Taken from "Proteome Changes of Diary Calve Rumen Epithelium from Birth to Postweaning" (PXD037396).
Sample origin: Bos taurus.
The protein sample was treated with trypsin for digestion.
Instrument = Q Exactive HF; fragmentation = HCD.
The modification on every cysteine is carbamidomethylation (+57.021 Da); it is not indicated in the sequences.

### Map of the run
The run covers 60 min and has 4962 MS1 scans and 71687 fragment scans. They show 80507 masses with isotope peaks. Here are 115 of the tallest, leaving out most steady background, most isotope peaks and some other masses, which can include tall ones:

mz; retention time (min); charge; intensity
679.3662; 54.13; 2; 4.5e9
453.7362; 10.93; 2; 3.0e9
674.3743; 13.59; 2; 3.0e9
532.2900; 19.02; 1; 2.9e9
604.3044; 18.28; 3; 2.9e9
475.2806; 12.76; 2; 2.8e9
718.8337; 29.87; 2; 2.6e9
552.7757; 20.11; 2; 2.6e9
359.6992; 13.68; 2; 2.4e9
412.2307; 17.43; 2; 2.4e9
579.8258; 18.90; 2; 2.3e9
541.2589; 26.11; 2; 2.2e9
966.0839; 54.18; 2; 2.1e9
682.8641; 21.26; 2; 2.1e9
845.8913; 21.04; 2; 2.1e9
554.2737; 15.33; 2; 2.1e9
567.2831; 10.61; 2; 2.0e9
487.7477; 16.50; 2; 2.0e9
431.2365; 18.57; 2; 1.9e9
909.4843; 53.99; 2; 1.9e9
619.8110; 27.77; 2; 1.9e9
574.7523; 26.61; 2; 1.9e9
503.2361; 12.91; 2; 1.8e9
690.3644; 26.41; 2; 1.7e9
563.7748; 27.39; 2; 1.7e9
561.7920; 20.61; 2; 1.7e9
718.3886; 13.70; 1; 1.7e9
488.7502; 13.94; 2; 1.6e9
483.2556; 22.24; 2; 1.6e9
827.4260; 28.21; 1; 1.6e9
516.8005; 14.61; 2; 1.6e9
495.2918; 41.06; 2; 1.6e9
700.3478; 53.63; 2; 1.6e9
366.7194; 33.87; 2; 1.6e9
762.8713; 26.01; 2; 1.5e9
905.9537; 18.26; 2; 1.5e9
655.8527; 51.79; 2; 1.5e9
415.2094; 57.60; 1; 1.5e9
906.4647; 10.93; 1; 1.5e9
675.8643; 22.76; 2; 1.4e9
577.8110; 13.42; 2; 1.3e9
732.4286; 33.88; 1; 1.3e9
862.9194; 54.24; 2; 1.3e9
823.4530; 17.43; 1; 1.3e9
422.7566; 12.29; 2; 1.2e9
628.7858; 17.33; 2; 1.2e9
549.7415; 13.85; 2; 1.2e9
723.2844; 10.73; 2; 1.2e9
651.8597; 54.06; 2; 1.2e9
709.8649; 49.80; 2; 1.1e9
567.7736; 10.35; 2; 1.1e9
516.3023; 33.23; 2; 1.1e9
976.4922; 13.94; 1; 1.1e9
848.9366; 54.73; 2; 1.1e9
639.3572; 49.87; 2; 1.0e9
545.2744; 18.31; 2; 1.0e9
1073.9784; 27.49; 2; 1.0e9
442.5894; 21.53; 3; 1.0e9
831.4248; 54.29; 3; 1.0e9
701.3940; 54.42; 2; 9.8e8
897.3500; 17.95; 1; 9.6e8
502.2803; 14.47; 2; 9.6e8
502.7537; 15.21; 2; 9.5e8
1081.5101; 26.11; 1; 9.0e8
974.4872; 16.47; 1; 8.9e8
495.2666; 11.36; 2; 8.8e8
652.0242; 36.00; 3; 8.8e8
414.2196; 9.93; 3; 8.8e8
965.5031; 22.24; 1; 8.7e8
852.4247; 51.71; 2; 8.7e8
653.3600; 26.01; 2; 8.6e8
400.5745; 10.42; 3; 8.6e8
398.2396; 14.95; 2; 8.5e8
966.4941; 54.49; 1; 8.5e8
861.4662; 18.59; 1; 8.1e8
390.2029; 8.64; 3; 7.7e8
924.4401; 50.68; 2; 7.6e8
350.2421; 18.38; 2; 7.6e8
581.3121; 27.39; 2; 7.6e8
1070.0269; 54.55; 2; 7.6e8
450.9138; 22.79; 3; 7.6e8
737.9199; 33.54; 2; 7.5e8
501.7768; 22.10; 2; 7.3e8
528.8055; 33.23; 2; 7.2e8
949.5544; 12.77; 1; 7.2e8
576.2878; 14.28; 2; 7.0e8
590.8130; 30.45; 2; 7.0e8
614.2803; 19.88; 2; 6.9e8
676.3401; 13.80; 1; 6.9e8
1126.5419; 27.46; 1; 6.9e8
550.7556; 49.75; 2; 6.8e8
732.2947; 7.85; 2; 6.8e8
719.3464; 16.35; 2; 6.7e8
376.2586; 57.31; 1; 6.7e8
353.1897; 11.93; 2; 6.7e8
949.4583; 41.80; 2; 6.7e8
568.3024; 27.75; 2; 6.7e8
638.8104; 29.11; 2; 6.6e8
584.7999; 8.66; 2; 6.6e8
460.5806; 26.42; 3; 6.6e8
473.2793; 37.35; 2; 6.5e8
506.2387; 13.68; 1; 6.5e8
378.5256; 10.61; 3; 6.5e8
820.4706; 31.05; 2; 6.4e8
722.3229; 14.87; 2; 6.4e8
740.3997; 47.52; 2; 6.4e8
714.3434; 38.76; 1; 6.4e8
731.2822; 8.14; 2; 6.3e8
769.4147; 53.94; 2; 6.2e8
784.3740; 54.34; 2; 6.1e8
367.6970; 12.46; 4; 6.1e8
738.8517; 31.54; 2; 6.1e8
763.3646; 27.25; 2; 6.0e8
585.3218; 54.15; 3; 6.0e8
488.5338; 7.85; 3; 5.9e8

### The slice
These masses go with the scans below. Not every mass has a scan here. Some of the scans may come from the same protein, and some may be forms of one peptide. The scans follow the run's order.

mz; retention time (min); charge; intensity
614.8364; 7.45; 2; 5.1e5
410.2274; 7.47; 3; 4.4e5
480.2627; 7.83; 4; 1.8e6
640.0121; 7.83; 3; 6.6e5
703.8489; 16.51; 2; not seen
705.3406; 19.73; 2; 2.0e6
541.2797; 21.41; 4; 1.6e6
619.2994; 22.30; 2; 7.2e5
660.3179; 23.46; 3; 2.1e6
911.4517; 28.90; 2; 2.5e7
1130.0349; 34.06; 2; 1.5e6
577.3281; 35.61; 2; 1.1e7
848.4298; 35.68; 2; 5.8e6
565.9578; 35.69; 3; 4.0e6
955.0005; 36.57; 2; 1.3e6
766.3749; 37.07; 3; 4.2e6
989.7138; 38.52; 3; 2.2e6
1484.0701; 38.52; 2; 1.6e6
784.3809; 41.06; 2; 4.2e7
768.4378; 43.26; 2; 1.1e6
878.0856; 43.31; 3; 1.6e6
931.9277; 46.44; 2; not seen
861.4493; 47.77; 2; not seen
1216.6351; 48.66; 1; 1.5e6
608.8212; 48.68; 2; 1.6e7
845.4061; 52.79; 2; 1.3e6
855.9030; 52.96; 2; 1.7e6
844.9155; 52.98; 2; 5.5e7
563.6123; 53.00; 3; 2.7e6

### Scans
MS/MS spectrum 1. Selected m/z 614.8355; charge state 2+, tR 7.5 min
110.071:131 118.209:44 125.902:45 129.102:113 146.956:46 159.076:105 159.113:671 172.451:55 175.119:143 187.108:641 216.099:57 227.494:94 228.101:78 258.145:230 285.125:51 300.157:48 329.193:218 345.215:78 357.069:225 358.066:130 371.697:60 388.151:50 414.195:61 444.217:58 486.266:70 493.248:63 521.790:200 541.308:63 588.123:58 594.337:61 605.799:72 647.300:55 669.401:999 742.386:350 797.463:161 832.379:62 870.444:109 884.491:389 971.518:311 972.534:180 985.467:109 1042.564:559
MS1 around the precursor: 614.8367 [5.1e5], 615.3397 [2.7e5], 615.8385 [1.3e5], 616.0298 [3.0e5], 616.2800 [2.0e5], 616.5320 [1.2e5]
Peak labels: 129.102: y1-H2O, 159.076: AS internal, 159.113: a2, 187.108: b2, 216.099: SQ internal, 258.145: b3, 345.215: y3, 414.195: b5-H2O, 486.266: y9++, 521.790: y10++, 669.401: y6, 797.463: y7, 884.491: y8, 971.518: y9, 1042.564: y10
Suggested sequence: SVASSQPARPTK (99%)
Protein: Zona occludens protein 1 (TJP1, A0AAA9S4Y0)

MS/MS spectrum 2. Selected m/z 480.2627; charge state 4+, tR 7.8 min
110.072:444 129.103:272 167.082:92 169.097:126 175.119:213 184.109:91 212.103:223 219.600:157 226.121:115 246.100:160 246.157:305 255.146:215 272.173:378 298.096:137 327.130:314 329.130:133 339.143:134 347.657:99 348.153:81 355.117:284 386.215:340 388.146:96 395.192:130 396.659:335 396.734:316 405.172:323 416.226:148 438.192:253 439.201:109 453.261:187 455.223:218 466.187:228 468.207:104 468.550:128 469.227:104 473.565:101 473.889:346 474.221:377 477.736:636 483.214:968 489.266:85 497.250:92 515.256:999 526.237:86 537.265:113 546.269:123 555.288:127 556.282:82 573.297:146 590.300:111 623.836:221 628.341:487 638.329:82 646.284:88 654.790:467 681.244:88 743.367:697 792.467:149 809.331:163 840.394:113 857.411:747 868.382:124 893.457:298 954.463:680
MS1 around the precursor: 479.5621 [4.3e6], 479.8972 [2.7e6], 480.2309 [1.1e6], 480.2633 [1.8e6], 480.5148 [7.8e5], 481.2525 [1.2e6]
Peak labels: 110.072: immonium H, 175.119: y1, 184.109: b3-H2O++, 246.157: y2, 416.226: y11+++, 455.223: b4-NH3, 555.288: b5-H2O, 573.297: b5, 623.836: y11++, 893.457: y8
Suggested sequence: KQQSTVPQKPHQVADAR (90%)
Protein: Polymerase delta-interacting protein 3 (POLDIP3, A7YW33)
Probable second peptide in the scan: KGCHPNDIENPR, 3+, precursor 479.56. Ions: 272.173: y2, 386.215: y3, 483.214: b4, 515.256: y4, 628.341: y5, 743.367: y6, 809.331: b7, 857.411: y7, 954.463: y8

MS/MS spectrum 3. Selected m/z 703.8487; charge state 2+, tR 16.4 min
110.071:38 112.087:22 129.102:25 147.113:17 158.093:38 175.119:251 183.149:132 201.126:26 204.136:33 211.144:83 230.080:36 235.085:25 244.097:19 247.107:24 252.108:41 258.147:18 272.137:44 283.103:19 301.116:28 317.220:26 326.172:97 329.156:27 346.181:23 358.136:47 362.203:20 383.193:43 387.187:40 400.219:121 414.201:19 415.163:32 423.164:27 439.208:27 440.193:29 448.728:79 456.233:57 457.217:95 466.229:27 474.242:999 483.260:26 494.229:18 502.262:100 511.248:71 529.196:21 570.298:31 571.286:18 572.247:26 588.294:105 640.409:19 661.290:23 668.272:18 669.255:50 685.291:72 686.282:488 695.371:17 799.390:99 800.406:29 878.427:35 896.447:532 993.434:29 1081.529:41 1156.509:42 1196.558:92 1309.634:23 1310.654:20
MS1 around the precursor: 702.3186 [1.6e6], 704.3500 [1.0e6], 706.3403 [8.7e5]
Peak labels: 112.087: immonium R-NH3, 158.093: y1-NH3, 175.119: y1, 183.149: a2, 211.144: b2, 301.116: DGQ internal, 326.172: b3, 383.193: b4, 414.201: LDGQ internal, 448.728: y8++, 483.260: a5, 494.229: b5-NH3, 502.262: y4, 511.248: b5, 799.390: y7, 896.447: y8, 1081.529: y10, 1196.558: y11, 1309.634: y12
Suggested sequence: PLDGQPPAEPTER (99%)
Protein: Zona occludens protein 1 (TJP1, A0AAA9S4Y0)

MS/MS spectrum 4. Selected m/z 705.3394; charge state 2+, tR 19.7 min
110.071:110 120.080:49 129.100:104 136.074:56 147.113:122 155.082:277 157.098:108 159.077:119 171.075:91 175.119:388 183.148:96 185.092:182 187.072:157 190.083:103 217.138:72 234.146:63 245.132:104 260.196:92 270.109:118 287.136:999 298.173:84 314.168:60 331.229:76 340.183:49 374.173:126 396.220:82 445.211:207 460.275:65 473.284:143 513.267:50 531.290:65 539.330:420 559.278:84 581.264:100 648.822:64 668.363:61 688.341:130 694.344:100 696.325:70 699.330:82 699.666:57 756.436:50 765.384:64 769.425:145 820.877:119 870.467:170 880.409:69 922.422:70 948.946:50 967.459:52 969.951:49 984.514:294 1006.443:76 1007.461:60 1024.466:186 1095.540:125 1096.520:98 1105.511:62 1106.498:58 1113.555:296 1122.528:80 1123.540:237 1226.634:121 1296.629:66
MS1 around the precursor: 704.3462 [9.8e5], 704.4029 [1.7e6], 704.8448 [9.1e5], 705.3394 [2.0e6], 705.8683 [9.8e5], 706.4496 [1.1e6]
Peak labels: 110.071: immonium H, 190.083: y2, 270.109: y3-NH3, 287.136: y3, 314.168: ELA internal, 581.264: b5, 694.344: b6, 696.325: p-H2O++, 765.384: b7, 880.409: b8, 967.459: b9, 1006.443: b10-H2O, 1007.461: b10-NH3, 1024.466: b10, 1095.540: a11, 1105.511: b11-H2O, 1106.498: b11-NH3, 1123.540: b11
Suggested sequence: LSHNELADSGVPGN (99%)
Protein: Lumican (LUM, Q05443)

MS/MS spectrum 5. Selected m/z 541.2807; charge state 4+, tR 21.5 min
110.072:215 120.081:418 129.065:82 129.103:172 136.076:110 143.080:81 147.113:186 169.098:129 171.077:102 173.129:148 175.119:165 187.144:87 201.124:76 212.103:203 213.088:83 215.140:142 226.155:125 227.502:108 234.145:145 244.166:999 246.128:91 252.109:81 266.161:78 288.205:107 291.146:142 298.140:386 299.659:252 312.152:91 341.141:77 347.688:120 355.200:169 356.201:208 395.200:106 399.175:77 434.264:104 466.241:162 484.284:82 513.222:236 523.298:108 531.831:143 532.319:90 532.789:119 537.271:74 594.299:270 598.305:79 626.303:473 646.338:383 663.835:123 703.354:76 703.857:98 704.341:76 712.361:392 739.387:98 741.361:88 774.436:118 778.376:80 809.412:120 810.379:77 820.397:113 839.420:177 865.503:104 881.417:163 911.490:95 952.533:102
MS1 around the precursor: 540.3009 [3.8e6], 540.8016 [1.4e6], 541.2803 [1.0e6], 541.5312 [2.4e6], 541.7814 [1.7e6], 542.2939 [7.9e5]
Peak labels: 110.072: immonium H, 120.081: immonium F, 129.103: y1-H2O, 147.113: y1, 234.145: y2, 399.175: b3, 434.264: y4, 513.222: b4, 598.305: y11-NH3++, 626.303: b5, 646.338: y6, 663.835: y12++, 703.354: y13-H2O++, 703.857: y13-NH3++, 712.361: y13++, 739.387: b6, 774.436: y7, 911.490: y8
Suggested sequence: FNHNLLPNETAHKPDLSSK (99%)
Protein: Zona occludens protein 1 (TJP1, A0AAA9S4Y0)

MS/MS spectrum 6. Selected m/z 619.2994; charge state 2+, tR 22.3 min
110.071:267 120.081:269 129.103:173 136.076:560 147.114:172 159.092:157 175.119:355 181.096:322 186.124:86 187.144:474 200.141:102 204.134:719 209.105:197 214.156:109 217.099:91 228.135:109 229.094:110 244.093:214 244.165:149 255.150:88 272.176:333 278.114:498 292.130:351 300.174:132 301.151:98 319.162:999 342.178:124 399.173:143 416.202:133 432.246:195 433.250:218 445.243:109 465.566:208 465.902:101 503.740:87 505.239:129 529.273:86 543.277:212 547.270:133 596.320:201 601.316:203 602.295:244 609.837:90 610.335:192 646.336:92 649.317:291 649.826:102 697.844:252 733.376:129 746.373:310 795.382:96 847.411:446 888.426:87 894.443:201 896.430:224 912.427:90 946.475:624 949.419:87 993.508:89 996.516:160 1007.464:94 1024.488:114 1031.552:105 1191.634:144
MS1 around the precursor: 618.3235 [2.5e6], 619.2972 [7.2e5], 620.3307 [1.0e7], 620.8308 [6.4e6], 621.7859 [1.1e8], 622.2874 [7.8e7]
Peak labels: 136.076: immonium Y, 175.119: y1, 255.150: y2-NH3, 272.176: y2, 292.130: b2, 301.151: VNS internal, 342.178: QVN internal, 505.239: b4, 547.270: y5, 646.336: y6, 733.376: y7, 847.411: y8, 946.475: y9, 949.419: b9-NH3
Suggested sequence: YQVNSVSMGPR (90%)
Protein: Zona occludens protein 1 (TJP1, A0AAA9S4Y0)

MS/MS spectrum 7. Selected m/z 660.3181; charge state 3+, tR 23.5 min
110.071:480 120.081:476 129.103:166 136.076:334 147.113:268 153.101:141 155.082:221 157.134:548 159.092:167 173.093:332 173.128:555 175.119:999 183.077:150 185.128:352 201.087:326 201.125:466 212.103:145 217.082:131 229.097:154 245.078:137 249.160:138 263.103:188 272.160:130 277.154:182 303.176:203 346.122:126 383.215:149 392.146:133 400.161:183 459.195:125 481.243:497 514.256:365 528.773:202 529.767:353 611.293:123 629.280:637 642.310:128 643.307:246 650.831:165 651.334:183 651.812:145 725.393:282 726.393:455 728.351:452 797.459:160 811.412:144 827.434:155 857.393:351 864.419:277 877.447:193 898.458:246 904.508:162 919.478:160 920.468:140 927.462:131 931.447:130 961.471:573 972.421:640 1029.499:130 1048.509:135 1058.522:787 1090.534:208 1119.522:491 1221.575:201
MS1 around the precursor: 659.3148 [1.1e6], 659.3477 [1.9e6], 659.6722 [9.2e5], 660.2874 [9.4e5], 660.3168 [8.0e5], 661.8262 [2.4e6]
Peak labels: 136.076: immonium Y, 157.134: a2, 175.119: y1, 185.128: b2, 346.122: SEE internal, 481.243: y8++, 529.767: y9++, 611.293: y10++, 961.471: y8, 1058.522: y9, 1221.575: y10
Suggested sequence: ALLDSEEYPNTEAQKDR (90%)
Protein: Thiopurine S-methyltransferase (TPMT, Q17QQ2)
Probable second peptide in the scan: EAFDEVDMAHR, 2+, precursor 660.29. Ions: 201.087: b2, 383.215: y3, 514.256: y4, 629.280: y5, 728.351: y6, 857.393: y7, 972.421: y8

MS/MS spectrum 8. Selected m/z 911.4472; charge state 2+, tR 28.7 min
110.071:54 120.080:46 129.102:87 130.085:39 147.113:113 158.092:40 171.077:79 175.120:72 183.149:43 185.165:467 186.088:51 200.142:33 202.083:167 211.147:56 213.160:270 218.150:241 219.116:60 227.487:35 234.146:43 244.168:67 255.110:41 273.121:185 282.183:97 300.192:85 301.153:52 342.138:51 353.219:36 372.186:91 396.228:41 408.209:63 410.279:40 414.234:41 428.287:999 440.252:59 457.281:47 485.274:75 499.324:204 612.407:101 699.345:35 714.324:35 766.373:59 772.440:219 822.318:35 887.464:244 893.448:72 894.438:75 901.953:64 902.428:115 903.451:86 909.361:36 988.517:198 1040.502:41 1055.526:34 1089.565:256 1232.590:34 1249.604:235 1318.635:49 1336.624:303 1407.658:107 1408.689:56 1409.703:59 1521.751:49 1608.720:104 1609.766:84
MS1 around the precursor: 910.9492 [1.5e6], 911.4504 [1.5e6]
Peak labels: 110.071: immonium H, 120.080: immonium F, 129.102: y1-H2O, 130.085: y1-NH3, 147.113: y1, 219.116: b2, 234.146: y2, 408.209: y4, 766.373: y8, 901.953: p-H2O++, 902.428: p-NH3++, 903.451: y9, 1040.502: y10, 1055.526: b10
Suggested sequence: FAASGSFLHHMAGVSSSK with an M+1 precursor (80%); alternatively something unlisted (20%)
Protein: Polymerase delta-interacting protein 3 (POLDIP3, A7YW33), if the peptide is right

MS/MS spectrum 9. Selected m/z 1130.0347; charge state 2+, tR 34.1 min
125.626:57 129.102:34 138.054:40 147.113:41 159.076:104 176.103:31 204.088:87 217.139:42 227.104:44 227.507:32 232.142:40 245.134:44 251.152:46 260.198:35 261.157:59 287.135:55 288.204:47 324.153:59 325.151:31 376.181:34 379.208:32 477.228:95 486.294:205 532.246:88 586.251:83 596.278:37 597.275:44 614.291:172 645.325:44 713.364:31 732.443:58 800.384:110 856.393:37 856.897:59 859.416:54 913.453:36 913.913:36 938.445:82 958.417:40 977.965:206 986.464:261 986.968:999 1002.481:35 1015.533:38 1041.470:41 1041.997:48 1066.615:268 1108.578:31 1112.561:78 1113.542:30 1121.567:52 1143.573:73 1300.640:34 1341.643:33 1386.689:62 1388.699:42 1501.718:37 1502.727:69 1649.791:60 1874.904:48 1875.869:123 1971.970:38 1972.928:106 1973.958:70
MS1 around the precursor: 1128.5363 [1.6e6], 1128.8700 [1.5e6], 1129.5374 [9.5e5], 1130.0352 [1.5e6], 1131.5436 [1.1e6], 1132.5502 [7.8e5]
Peak labels: 129.102: y1-H2O, 147.113: y1, 159.076: b2, 261.157: y2, 287.135: b3, 324.153: PPE internal, 376.181: y3, 477.228: y4, 586.251: PPEFD internal, 596.278: y5-H2O, 614.291: y5, 713.364: y6, 800.384: y7, 977.965: y18-NH3++, 986.464: y18++, 986.968: y18++ iso1, 1041.997: y19-NH3++, 1143.573: y10, 1386.689: y13, 1501.718: y14, 1502.727: y14 iso1, 1874.904: y17
Suggested sequence: SAQPPEFDSGVETLSVHTDNK with an M+1 precursor (99%)
Protein: Zona occludens protein 1 (TJP1, A0AAA9S4Y0)

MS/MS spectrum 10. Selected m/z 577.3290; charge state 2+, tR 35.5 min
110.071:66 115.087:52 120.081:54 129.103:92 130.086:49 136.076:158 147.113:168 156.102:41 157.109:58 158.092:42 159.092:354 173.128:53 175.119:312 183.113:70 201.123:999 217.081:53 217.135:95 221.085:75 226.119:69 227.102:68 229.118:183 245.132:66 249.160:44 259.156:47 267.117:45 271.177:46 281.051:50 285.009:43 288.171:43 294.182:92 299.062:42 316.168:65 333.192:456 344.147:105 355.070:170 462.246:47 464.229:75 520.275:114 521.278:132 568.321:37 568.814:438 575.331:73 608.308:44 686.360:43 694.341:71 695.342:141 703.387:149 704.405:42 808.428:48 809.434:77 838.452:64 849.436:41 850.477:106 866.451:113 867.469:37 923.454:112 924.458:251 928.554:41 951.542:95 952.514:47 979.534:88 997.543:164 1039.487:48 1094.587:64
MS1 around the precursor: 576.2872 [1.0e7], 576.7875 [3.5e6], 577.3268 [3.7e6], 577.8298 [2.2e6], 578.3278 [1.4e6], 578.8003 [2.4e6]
Peak labels: 120.081: immonium F, 136.076: immonium Y, 157.109: y1-H2O, 158.092: y1-NH3, 175.119: y1, 271.177: y2-NH3, 288.171: b5++, 462.246: b4, 568.321: p-H2O++, 568.814: p-NH3++, 575.331: b5, 686.360: b6-NH3, 703.387: b6, 838.452: a7, 850.477: y7, 866.451: b7, 951.542: a8, 979.534: b8, 997.543: y8
Suggested sequence: RFSALQYLR (99%)
Protein: Lumican (LUM, Q05443)

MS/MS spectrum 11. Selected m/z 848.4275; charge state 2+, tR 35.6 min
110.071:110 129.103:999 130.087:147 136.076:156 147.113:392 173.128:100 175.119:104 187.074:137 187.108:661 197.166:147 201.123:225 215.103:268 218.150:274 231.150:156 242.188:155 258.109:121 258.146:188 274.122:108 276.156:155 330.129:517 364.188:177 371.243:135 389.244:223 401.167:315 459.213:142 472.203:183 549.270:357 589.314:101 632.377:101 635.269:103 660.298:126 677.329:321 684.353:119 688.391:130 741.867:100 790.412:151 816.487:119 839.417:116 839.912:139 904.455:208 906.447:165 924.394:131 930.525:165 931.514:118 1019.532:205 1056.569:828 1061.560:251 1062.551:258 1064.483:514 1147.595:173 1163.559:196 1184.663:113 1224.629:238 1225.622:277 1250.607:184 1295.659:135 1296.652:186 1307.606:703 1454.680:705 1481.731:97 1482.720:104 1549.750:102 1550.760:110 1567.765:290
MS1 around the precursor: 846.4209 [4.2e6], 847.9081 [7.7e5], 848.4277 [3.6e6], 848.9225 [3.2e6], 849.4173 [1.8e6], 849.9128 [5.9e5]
Peak labels: 129.103: y1-H2O, 130.087: y1-NH3, 147.113: y1, 187.108: SV internal, 242.188: b2, 258.146: y2-H2O, 274.122: CL internal, 276.156: y2, 371.243: b3-H2O, 389.244: y3, 549.270: y4, 632.377: b6, 660.298: y5-NH3, 677.329: y5, 790.412: y6, 839.417: p-H2O++, 839.912: p-NH3++, 904.455: y7, 906.447: b8, 1019.532: b9, 1064.483: y8, 1147.595: b10, 1163.559: y9, 1454.680: y12, 1549.750: b13, 1550.760: b13 iso1, 1567.765: y13
Suggested sequence: KLFGSVCNIQCLEK (99%)
Protein: Thiopurine S-methyltransferase (TPMT, Q17QQ2)
Probable second peptide in the scan: DVDAAYMNKVELEAK, 2+, precursor 848.41. Ions: 215.103: b2, 218.150: y2, 330.129: b3, 401.167: b4, 472.203: b5, 635.269: b6, 688.391: y6, 816.487: y7, 930.525: y8, 1061.560: y9, 1224.629: y10, 1481.731: y13

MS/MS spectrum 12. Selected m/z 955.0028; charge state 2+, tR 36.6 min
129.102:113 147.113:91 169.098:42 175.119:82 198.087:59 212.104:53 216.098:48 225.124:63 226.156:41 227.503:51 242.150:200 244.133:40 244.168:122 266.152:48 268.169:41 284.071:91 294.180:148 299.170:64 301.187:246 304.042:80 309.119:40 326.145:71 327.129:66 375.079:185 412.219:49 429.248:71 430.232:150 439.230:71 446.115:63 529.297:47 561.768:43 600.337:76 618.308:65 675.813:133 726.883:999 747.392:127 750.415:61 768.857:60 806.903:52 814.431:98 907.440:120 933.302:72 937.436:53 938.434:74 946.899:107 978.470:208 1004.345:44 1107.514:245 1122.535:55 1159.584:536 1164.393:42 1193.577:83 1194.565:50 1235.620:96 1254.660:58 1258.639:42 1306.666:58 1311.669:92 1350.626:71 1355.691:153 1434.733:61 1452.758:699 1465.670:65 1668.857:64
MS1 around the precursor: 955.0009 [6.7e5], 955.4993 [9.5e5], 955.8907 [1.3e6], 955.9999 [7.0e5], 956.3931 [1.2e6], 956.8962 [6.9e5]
Peak labels: 129.102: y1-H2O, 147.113: y1, 169.098: AP internal, 198.087: GSA-H2O internal, 216.098: GSA internal, 225.124: b2-NH3, 242.150: b2, 266.152: APP internal, 294.180: PPV internal, 299.170: b3, 439.230: b5-H2O, 726.883: y14++, 747.392: y7, 750.415: b8, 1159.584: y11, 1258.639: y12, 1355.691: y13, 1434.733: y14-H2O, 1452.758: y14
Suggested sequence: LQGSAPPVPDTVSAEEALK (90%)
Protein: Elongator complex protein 1 (ELP1, E1BBQ3)

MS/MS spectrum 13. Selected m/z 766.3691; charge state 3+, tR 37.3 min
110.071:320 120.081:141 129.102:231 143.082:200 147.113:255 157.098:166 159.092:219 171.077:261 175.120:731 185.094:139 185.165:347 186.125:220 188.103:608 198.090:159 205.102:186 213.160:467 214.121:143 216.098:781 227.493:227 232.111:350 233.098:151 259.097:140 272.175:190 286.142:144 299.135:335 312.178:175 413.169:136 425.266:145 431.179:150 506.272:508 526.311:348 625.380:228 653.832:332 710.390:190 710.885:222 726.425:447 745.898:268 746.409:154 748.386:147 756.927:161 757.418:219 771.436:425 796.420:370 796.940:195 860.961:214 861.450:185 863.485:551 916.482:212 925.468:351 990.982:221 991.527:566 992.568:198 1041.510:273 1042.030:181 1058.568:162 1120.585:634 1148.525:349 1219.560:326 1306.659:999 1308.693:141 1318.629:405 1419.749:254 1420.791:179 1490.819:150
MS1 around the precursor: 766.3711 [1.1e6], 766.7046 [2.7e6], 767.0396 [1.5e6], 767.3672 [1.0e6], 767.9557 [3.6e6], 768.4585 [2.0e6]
Peak labels: 110.071: immonium H, 159.092: immonium W, 175.120: y1, 188.103: a2, 198.090: b2-H2O, 216.098: b2, 299.135: b3-H2O, 312.178: y2, 425.266: y3, 431.179: EETA internal, 526.311: y4, 625.380: y5, 653.832: y10++, 726.425: y6, 745.898: y12++, 796.420: y13++, 863.485: y7, 925.468: y15++, 990.982: y16++, 1041.510: y17++, 1120.585: y9, 1306.659: y10, 1419.749: y11
Suggested sequence: NTTMEETAIWEQHTVTLHR (99%)
Protein: Zona occludens protein 1 (TJP1, A0AAA9S4Y0)

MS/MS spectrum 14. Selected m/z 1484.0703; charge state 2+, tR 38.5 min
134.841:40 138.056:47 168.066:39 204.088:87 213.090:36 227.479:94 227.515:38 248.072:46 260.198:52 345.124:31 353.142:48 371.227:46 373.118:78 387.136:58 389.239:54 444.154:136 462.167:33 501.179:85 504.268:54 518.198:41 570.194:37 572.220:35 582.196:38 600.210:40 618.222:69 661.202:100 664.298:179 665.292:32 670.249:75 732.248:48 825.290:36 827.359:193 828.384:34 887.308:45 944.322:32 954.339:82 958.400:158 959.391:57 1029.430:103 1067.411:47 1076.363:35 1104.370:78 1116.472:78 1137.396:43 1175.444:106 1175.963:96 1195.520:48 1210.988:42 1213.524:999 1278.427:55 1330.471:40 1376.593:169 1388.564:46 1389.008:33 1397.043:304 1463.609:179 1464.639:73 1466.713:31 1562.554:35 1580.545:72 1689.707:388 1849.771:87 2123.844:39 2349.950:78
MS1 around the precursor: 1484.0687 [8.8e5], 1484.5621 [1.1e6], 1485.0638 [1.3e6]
Peak labels: 213.090: PN(+0.98) internal, 260.198: y2, 371.227: y3-H2O, 373.118: PN(+0.98)C internal, 387.136: PEC internal, 389.239: y3, 444.154: PN(+0.98)CA internal, 501.179: PECN internal, 504.268: y4, 600.210: b6-H2O, 618.222: b6, 664.298: y5, 670.249: PN(+0.98)CAPE internal, 827.359: y6, 958.400: y7, 1029.430: y8, 1116.472: y9, 1175.444: y19++, 1195.520: y10-H2O, 1210.988: y20++, 1213.524: y10, 1278.427: b11, 1376.593: y11, 1397.043: y23++, 1463.609: y12, 1689.707: y14, 1849.771: y15, 2123.844: y17, 2349.950: y19
Suggested sequence: SSPN(+0.98)CAPECNCPESYPSAMYCDELK (95%)
Protein: Lumican (LUM, Q05443)

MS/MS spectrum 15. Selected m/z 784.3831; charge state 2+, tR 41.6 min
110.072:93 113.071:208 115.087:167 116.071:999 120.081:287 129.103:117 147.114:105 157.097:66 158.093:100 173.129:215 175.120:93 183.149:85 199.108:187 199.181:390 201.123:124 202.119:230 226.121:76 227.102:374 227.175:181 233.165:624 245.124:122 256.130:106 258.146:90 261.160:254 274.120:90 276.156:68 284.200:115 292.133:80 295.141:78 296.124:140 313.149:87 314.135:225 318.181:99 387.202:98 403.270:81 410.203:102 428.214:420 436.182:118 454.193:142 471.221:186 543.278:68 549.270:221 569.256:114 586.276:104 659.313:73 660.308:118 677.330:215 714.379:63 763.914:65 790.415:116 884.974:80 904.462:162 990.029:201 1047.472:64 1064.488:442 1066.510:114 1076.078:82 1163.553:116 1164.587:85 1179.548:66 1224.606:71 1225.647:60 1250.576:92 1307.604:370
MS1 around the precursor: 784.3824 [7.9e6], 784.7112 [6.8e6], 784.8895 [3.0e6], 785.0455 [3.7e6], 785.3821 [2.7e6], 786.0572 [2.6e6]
Compared with scan 11, the neutral mass is about 128.09 Da lighter. The peaks in common include scan 11's y1, y2, y4, y5, y6, y7, y8 and y9.
Peak labels: 120.081: immonium F, 129.103: y1-H2O, 147.114: y1, 233.165: a2, 258.146: y2-H2O, 261.160: b2, 276.156: y2, 318.181: b3, 387.202: b4-H2O, 549.270: y4, 659.313: y5-H2O, 660.308: y5-NH3, 677.330: y5, 790.415: y6, 904.462: y7, 1047.472: y8-NH3, 1064.488: y8, 1163.553: y9, 1250.576: y10, 1307.604: y11
Suggested sequence: LFGSVCNIQCLEK (99%)
Protein: Thiopurine S-methyltransferase (TPMT, Q17QQ2)

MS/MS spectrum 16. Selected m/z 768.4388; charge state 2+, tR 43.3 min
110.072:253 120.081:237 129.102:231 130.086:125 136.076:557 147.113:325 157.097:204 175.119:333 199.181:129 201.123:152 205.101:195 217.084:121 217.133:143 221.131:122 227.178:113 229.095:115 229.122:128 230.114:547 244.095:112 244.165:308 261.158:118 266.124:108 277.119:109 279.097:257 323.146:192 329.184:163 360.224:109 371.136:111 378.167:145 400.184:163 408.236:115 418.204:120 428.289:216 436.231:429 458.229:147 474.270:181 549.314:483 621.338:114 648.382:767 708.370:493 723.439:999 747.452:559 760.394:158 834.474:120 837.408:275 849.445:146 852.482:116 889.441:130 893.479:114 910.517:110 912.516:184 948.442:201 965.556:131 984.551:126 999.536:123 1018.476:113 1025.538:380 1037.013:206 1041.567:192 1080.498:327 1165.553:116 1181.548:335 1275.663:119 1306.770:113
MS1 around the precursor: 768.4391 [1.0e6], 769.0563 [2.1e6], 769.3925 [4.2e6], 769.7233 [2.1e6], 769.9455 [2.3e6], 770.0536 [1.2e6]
Peak labels: 129.102: y1-H2O, 130.086: y1-NH3, 147.113: y1, 230.114: b2, 329.184: b3, 428.289: y4, 458.229: b4, 723.439: y7, 834.474: y8-H2O, 852.482: y8, 965.556: y9, 1306.770: y12
Suggested sequence: TQVELLEPPTPALK (99%)
Protein: Glycogen [starch] synthase, muscle (GYS1, A7MB78)

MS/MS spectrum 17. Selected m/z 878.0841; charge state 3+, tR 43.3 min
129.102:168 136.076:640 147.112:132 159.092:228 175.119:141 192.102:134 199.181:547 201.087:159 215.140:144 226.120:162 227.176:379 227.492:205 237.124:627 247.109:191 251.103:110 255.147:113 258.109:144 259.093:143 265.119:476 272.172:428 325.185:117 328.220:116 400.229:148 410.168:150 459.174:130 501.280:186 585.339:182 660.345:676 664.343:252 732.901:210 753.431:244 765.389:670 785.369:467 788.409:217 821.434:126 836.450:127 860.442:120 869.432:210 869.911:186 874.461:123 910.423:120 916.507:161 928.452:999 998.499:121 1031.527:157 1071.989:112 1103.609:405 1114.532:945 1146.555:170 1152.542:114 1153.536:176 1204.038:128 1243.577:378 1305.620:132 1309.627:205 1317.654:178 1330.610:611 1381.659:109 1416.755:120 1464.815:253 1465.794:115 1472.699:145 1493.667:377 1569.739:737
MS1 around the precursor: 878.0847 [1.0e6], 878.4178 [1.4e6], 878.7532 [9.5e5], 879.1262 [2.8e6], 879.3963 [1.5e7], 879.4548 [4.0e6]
Peak labels: 136.076: immonium Y, 159.092: immonium W, 175.119: y1, 192.102: y3-NH3++, 199.181: a2, 227.176: b2, 255.147: y2-NH3, 272.172: y2, 328.220: b3, 400.229: y3, 660.345: y5, 785.369: y12++, 788.409: y6, 869.911: y13-NH3++, 916.507: y7, 1031.527: y8, 1146.555: y9, 1305.620: b10-H2O, 1309.627: y10, 1472.699: y11, 1569.739: y12
Suggested sequence: LLTYEEQWPYYDDKQPYQPR (99%)
Protein: Zona occludens protein 1 (TJP1, A0AAA9S4Y0)

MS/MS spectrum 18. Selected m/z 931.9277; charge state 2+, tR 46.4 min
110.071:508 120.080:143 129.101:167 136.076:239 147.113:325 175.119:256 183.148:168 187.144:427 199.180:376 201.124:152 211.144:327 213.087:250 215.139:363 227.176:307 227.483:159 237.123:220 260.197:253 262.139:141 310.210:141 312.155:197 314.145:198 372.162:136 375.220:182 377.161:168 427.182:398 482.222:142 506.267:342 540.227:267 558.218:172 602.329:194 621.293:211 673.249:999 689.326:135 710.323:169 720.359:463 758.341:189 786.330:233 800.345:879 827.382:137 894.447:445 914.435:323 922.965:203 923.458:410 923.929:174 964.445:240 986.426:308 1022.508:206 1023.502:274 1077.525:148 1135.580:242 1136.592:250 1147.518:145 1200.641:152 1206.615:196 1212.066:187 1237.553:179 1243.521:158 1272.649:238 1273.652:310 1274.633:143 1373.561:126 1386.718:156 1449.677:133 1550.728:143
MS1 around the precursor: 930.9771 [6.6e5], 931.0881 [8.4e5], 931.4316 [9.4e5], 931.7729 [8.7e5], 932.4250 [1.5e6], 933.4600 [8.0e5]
Relative to scan 17, this peptide measures about 769.39 Da lighter. Recurring here: scan 17's b2. Shifted by that mass: that scan's y7 to 147.113 (y1 here), y8 to 262.139 (y2 here), y9 to 377.161 (y3 here), y10 to 540.227 (y4 here), y12 to 800.345 (y6 here).
Peak labels: 129.101: y1-H2O, 136.076: immonium Y, 147.113: y1, 199.180: a2, 227.176: b2, 262.139: y2, 310.210: b3-H2O, 377.161: y3, 540.227: y4, 602.329: b5-H2O, 800.345: y6, 986.426: y7, 1243.521: y9
Suggested sequence: LLTYEEQWPYYDDK (99%)
Protein: Zona occludens protein 1 (TJP1, A0AAA9S4Y0)

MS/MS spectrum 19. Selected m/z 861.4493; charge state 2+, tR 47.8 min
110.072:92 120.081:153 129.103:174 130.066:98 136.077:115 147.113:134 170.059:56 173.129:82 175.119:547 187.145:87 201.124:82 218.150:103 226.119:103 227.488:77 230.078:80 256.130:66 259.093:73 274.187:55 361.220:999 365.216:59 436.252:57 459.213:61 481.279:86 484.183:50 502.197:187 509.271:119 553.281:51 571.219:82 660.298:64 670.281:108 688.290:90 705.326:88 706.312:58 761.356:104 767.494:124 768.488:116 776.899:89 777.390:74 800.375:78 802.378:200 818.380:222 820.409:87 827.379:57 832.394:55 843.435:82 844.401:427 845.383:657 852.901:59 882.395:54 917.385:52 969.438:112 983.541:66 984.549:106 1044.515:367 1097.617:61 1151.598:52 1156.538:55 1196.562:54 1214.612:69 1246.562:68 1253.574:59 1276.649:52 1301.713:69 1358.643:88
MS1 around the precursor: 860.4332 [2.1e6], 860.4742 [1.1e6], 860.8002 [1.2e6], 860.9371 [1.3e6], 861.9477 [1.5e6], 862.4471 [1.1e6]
Peak labels: nothing assigned
Suggested sequence: no confident match

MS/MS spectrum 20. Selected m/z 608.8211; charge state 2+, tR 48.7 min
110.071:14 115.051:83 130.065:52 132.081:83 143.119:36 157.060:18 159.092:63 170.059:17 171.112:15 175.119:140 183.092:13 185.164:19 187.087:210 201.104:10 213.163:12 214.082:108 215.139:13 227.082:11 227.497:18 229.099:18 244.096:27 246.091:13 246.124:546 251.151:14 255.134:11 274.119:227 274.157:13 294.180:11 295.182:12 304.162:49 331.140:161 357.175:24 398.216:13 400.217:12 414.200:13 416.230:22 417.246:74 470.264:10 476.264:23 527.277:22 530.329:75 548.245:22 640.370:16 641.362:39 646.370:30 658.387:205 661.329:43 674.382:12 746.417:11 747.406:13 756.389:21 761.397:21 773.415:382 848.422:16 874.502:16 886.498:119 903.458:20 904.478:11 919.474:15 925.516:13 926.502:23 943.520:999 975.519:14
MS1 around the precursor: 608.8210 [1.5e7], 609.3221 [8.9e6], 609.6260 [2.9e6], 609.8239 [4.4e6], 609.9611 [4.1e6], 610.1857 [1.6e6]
Peak labels: 143.119: GI-CO internal, 159.092: immonium W, 171.112: GI internal, 175.119: y1, 246.124: a2, 274.119: b2, 304.162: y2, 331.140: b3, 357.175: IDQ internal, 400.217: y3-NH3, 414.200: GIDQ internal, 417.246: y3, 470.264: IDQI internal, 530.329: y4, 641.362: y5-NH3, 658.387: y5, 756.389: y6-NH3, 773.415: y6, 886.498: y7, 925.516: y8-H2O, 926.502: y8-NH3, 943.520: y8
Suggested sequence: SWGIDQIIER (99%)
Protein: Thiopurine S-methyltransferase (TPMT, Q17QQ2)
Probable second peptide in the scan: RFDEILEASDGIMVAR, 3+, precursor 607.98. Ions: 476.264: y4, 548.245: b4, 646.370: y6, 661.329: b5, 761.397: y7, 903.458: b7

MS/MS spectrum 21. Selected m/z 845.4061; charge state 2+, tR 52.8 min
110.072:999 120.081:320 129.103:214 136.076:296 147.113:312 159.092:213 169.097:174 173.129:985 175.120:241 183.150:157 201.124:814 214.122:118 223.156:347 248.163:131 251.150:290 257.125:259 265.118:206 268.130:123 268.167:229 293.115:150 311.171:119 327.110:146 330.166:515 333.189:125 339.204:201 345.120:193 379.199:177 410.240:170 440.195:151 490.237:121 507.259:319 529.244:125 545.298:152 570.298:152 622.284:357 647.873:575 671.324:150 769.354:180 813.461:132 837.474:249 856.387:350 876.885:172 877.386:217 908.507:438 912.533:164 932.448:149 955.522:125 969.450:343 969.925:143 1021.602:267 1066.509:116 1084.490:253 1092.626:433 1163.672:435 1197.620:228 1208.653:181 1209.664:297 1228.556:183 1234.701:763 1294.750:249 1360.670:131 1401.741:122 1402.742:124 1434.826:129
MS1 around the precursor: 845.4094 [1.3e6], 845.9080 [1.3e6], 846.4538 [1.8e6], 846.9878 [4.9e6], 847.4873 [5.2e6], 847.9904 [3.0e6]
Peak labels: 120.081: immonium F, 129.103: y1-H2O, 136.076: immonium Y, 147.113: y1, 173.129: a2, 201.124: b2, 248.163: y2, 330.166: b3, 379.199: y3, 490.237: y4-NH3, 507.259: y4, 622.284: y5, 769.354: y6, 856.387: y7, 1084.490: y9, 1360.670: y11
Suggested sequence: SLEYLDLSFN(+0.98)QMTK (98%)
Protein: Lumican (LUM, Q05443)

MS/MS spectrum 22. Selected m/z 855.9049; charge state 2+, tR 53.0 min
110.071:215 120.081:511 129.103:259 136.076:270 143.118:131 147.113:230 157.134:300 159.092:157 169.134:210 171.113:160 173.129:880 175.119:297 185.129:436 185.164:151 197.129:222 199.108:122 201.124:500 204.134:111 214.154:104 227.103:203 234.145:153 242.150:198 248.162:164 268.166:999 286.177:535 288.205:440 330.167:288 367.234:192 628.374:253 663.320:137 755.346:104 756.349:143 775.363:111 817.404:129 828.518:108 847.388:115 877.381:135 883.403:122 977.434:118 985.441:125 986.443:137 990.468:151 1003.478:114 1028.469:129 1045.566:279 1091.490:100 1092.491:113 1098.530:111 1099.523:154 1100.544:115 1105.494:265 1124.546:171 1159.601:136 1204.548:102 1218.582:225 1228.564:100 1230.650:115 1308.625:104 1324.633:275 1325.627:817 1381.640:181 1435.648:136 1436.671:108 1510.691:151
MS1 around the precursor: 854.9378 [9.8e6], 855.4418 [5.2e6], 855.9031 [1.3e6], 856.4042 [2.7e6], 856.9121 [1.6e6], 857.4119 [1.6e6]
Peak labels: nothing assigned
Suggested sequence: no reliable match

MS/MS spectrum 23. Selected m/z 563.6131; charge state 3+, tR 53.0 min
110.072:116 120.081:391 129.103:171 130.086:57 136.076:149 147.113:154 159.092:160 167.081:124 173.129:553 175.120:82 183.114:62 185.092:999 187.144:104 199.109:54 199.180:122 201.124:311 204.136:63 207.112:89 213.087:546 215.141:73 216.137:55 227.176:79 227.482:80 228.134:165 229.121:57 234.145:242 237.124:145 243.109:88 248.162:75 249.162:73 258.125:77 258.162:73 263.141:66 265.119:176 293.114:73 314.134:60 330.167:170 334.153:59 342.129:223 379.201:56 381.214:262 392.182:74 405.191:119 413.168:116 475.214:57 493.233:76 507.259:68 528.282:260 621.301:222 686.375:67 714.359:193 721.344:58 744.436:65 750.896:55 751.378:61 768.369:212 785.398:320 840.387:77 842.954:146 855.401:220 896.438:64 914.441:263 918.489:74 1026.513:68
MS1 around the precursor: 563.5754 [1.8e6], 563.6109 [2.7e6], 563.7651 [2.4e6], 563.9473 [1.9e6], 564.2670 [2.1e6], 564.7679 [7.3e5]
Against scan 21, this peptide measures about 0.98 Da lighter. Recurring here: that scan's b2, b3, y1, y2, y3 and y4. Moved by the same mass: scan 21's y5 to 621.301, y6 to 768.369, y7 to 855.401.
Peak labels: 120.081: immonium F, 129.103: y1-H2O, 130.086: y1-NH3, 136.076: immonium Y, 147.113: y1, 173.129: a2, 183.114: b2-H2O, 201.124: b2, 248.162: y2, 330.167: b3, 379.201: y3, 392.182: YLD internal, 475.214: b4-H2O, 493.233: b4, 507.259: y4, 621.301: y5, 721.344: b6, 768.369: y6, 855.401: y7
Suggested sequence: SLEYLDLSFNQMTK (99%)
Protein: Lumican (LUM, Q05443)

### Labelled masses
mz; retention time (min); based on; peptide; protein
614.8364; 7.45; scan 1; SVASSQPARPTK; TJP1
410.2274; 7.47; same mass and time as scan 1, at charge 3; SVASSQPARPTK; TJP1
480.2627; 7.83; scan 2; KQQSTVPQKPHQVADAR; POLDIP3
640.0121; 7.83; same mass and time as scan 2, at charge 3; KQQSTVPQKPHQVADAR; POLDIP3
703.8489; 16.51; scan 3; PLDGQPPAEPTER; TJP1
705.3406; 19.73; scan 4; LSHNELADSGVPGN; LUM
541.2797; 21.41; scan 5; FNHNLLPNETAHKPDLSSK; TJP1
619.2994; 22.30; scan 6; YQVNSVSMGPR; TJP1
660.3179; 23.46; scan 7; ALLDSEEYPNTEAQKDR; TPMT
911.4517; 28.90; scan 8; FAASGSFLHHMAGVSSSK with an M+1 precursor (uncertain); POLDIP3, if the peptide is right
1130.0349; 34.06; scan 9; SAQPPEFDSGVETLSVHTDNK with an M+1 precursor; TJP1
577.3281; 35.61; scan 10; RFSALQYLR; LUM
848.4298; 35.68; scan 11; KLFGSVCNIQCLEK; TPMT
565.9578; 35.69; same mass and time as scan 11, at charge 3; KLFGSVCNIQCLEK; TPMT
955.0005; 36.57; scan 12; LQGSAPPVPDTVSAEEALK; ELP1
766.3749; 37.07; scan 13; NTTMEETAIWEQHTVTLHR; TJP1
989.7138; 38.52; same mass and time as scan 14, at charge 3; SSPN(+0.98)CAPECNCPESYPSAMYCDELK; LUM
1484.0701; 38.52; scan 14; SSPN(+0.98)CAPECNCPESYPSAMYCDELK; LUM
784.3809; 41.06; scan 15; LFGSVCNIQCLEK; TPMT
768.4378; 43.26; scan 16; TQVELLEPPTPALK; GYS1
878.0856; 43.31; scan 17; LLTYEEQWPYYDDKQPYQPR; TJP1
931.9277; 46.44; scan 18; LLTYEEQWPYYDDK; TJP1
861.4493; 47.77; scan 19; not assigned; -
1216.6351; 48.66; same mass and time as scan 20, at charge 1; SWGIDQIIER; TPMT
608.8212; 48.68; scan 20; SWGIDQIIER; TPMT
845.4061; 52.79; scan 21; SLEYLDLSFN(+0.98)QMTK; LUM
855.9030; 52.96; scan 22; not assigned; -
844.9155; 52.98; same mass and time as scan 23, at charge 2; SLEYLDLSFNQMTK; LUM
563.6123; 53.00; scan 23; SLEYLDLSFNQMTK; LUM

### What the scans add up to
- Scans 1, 3, 5, 6, 9, 13, 17 and 18: 8 peptides of Zona occludens protein 1 (TJP1, A0AAA9S4Y0). These scans cover residues 102-120, 267-278, 1176-1208, 1637-1655, 1666-1686 and 1689-1699 of its 1855 residues.
- Scans 4, 10, 14, 21 and 23: 4 peptides of Lumican (LUM, Q05443). These scans cover residues 37-61, 189-202 and 231-253 of its 342 residues.
- Scans 7, 11, 15 and 20: 4 peptides of Thiopurine S-methyltransferase (TPMT, Q17QQ2). These scans cover residues 6-22, 206-219 and 229-238 of its 245 residues.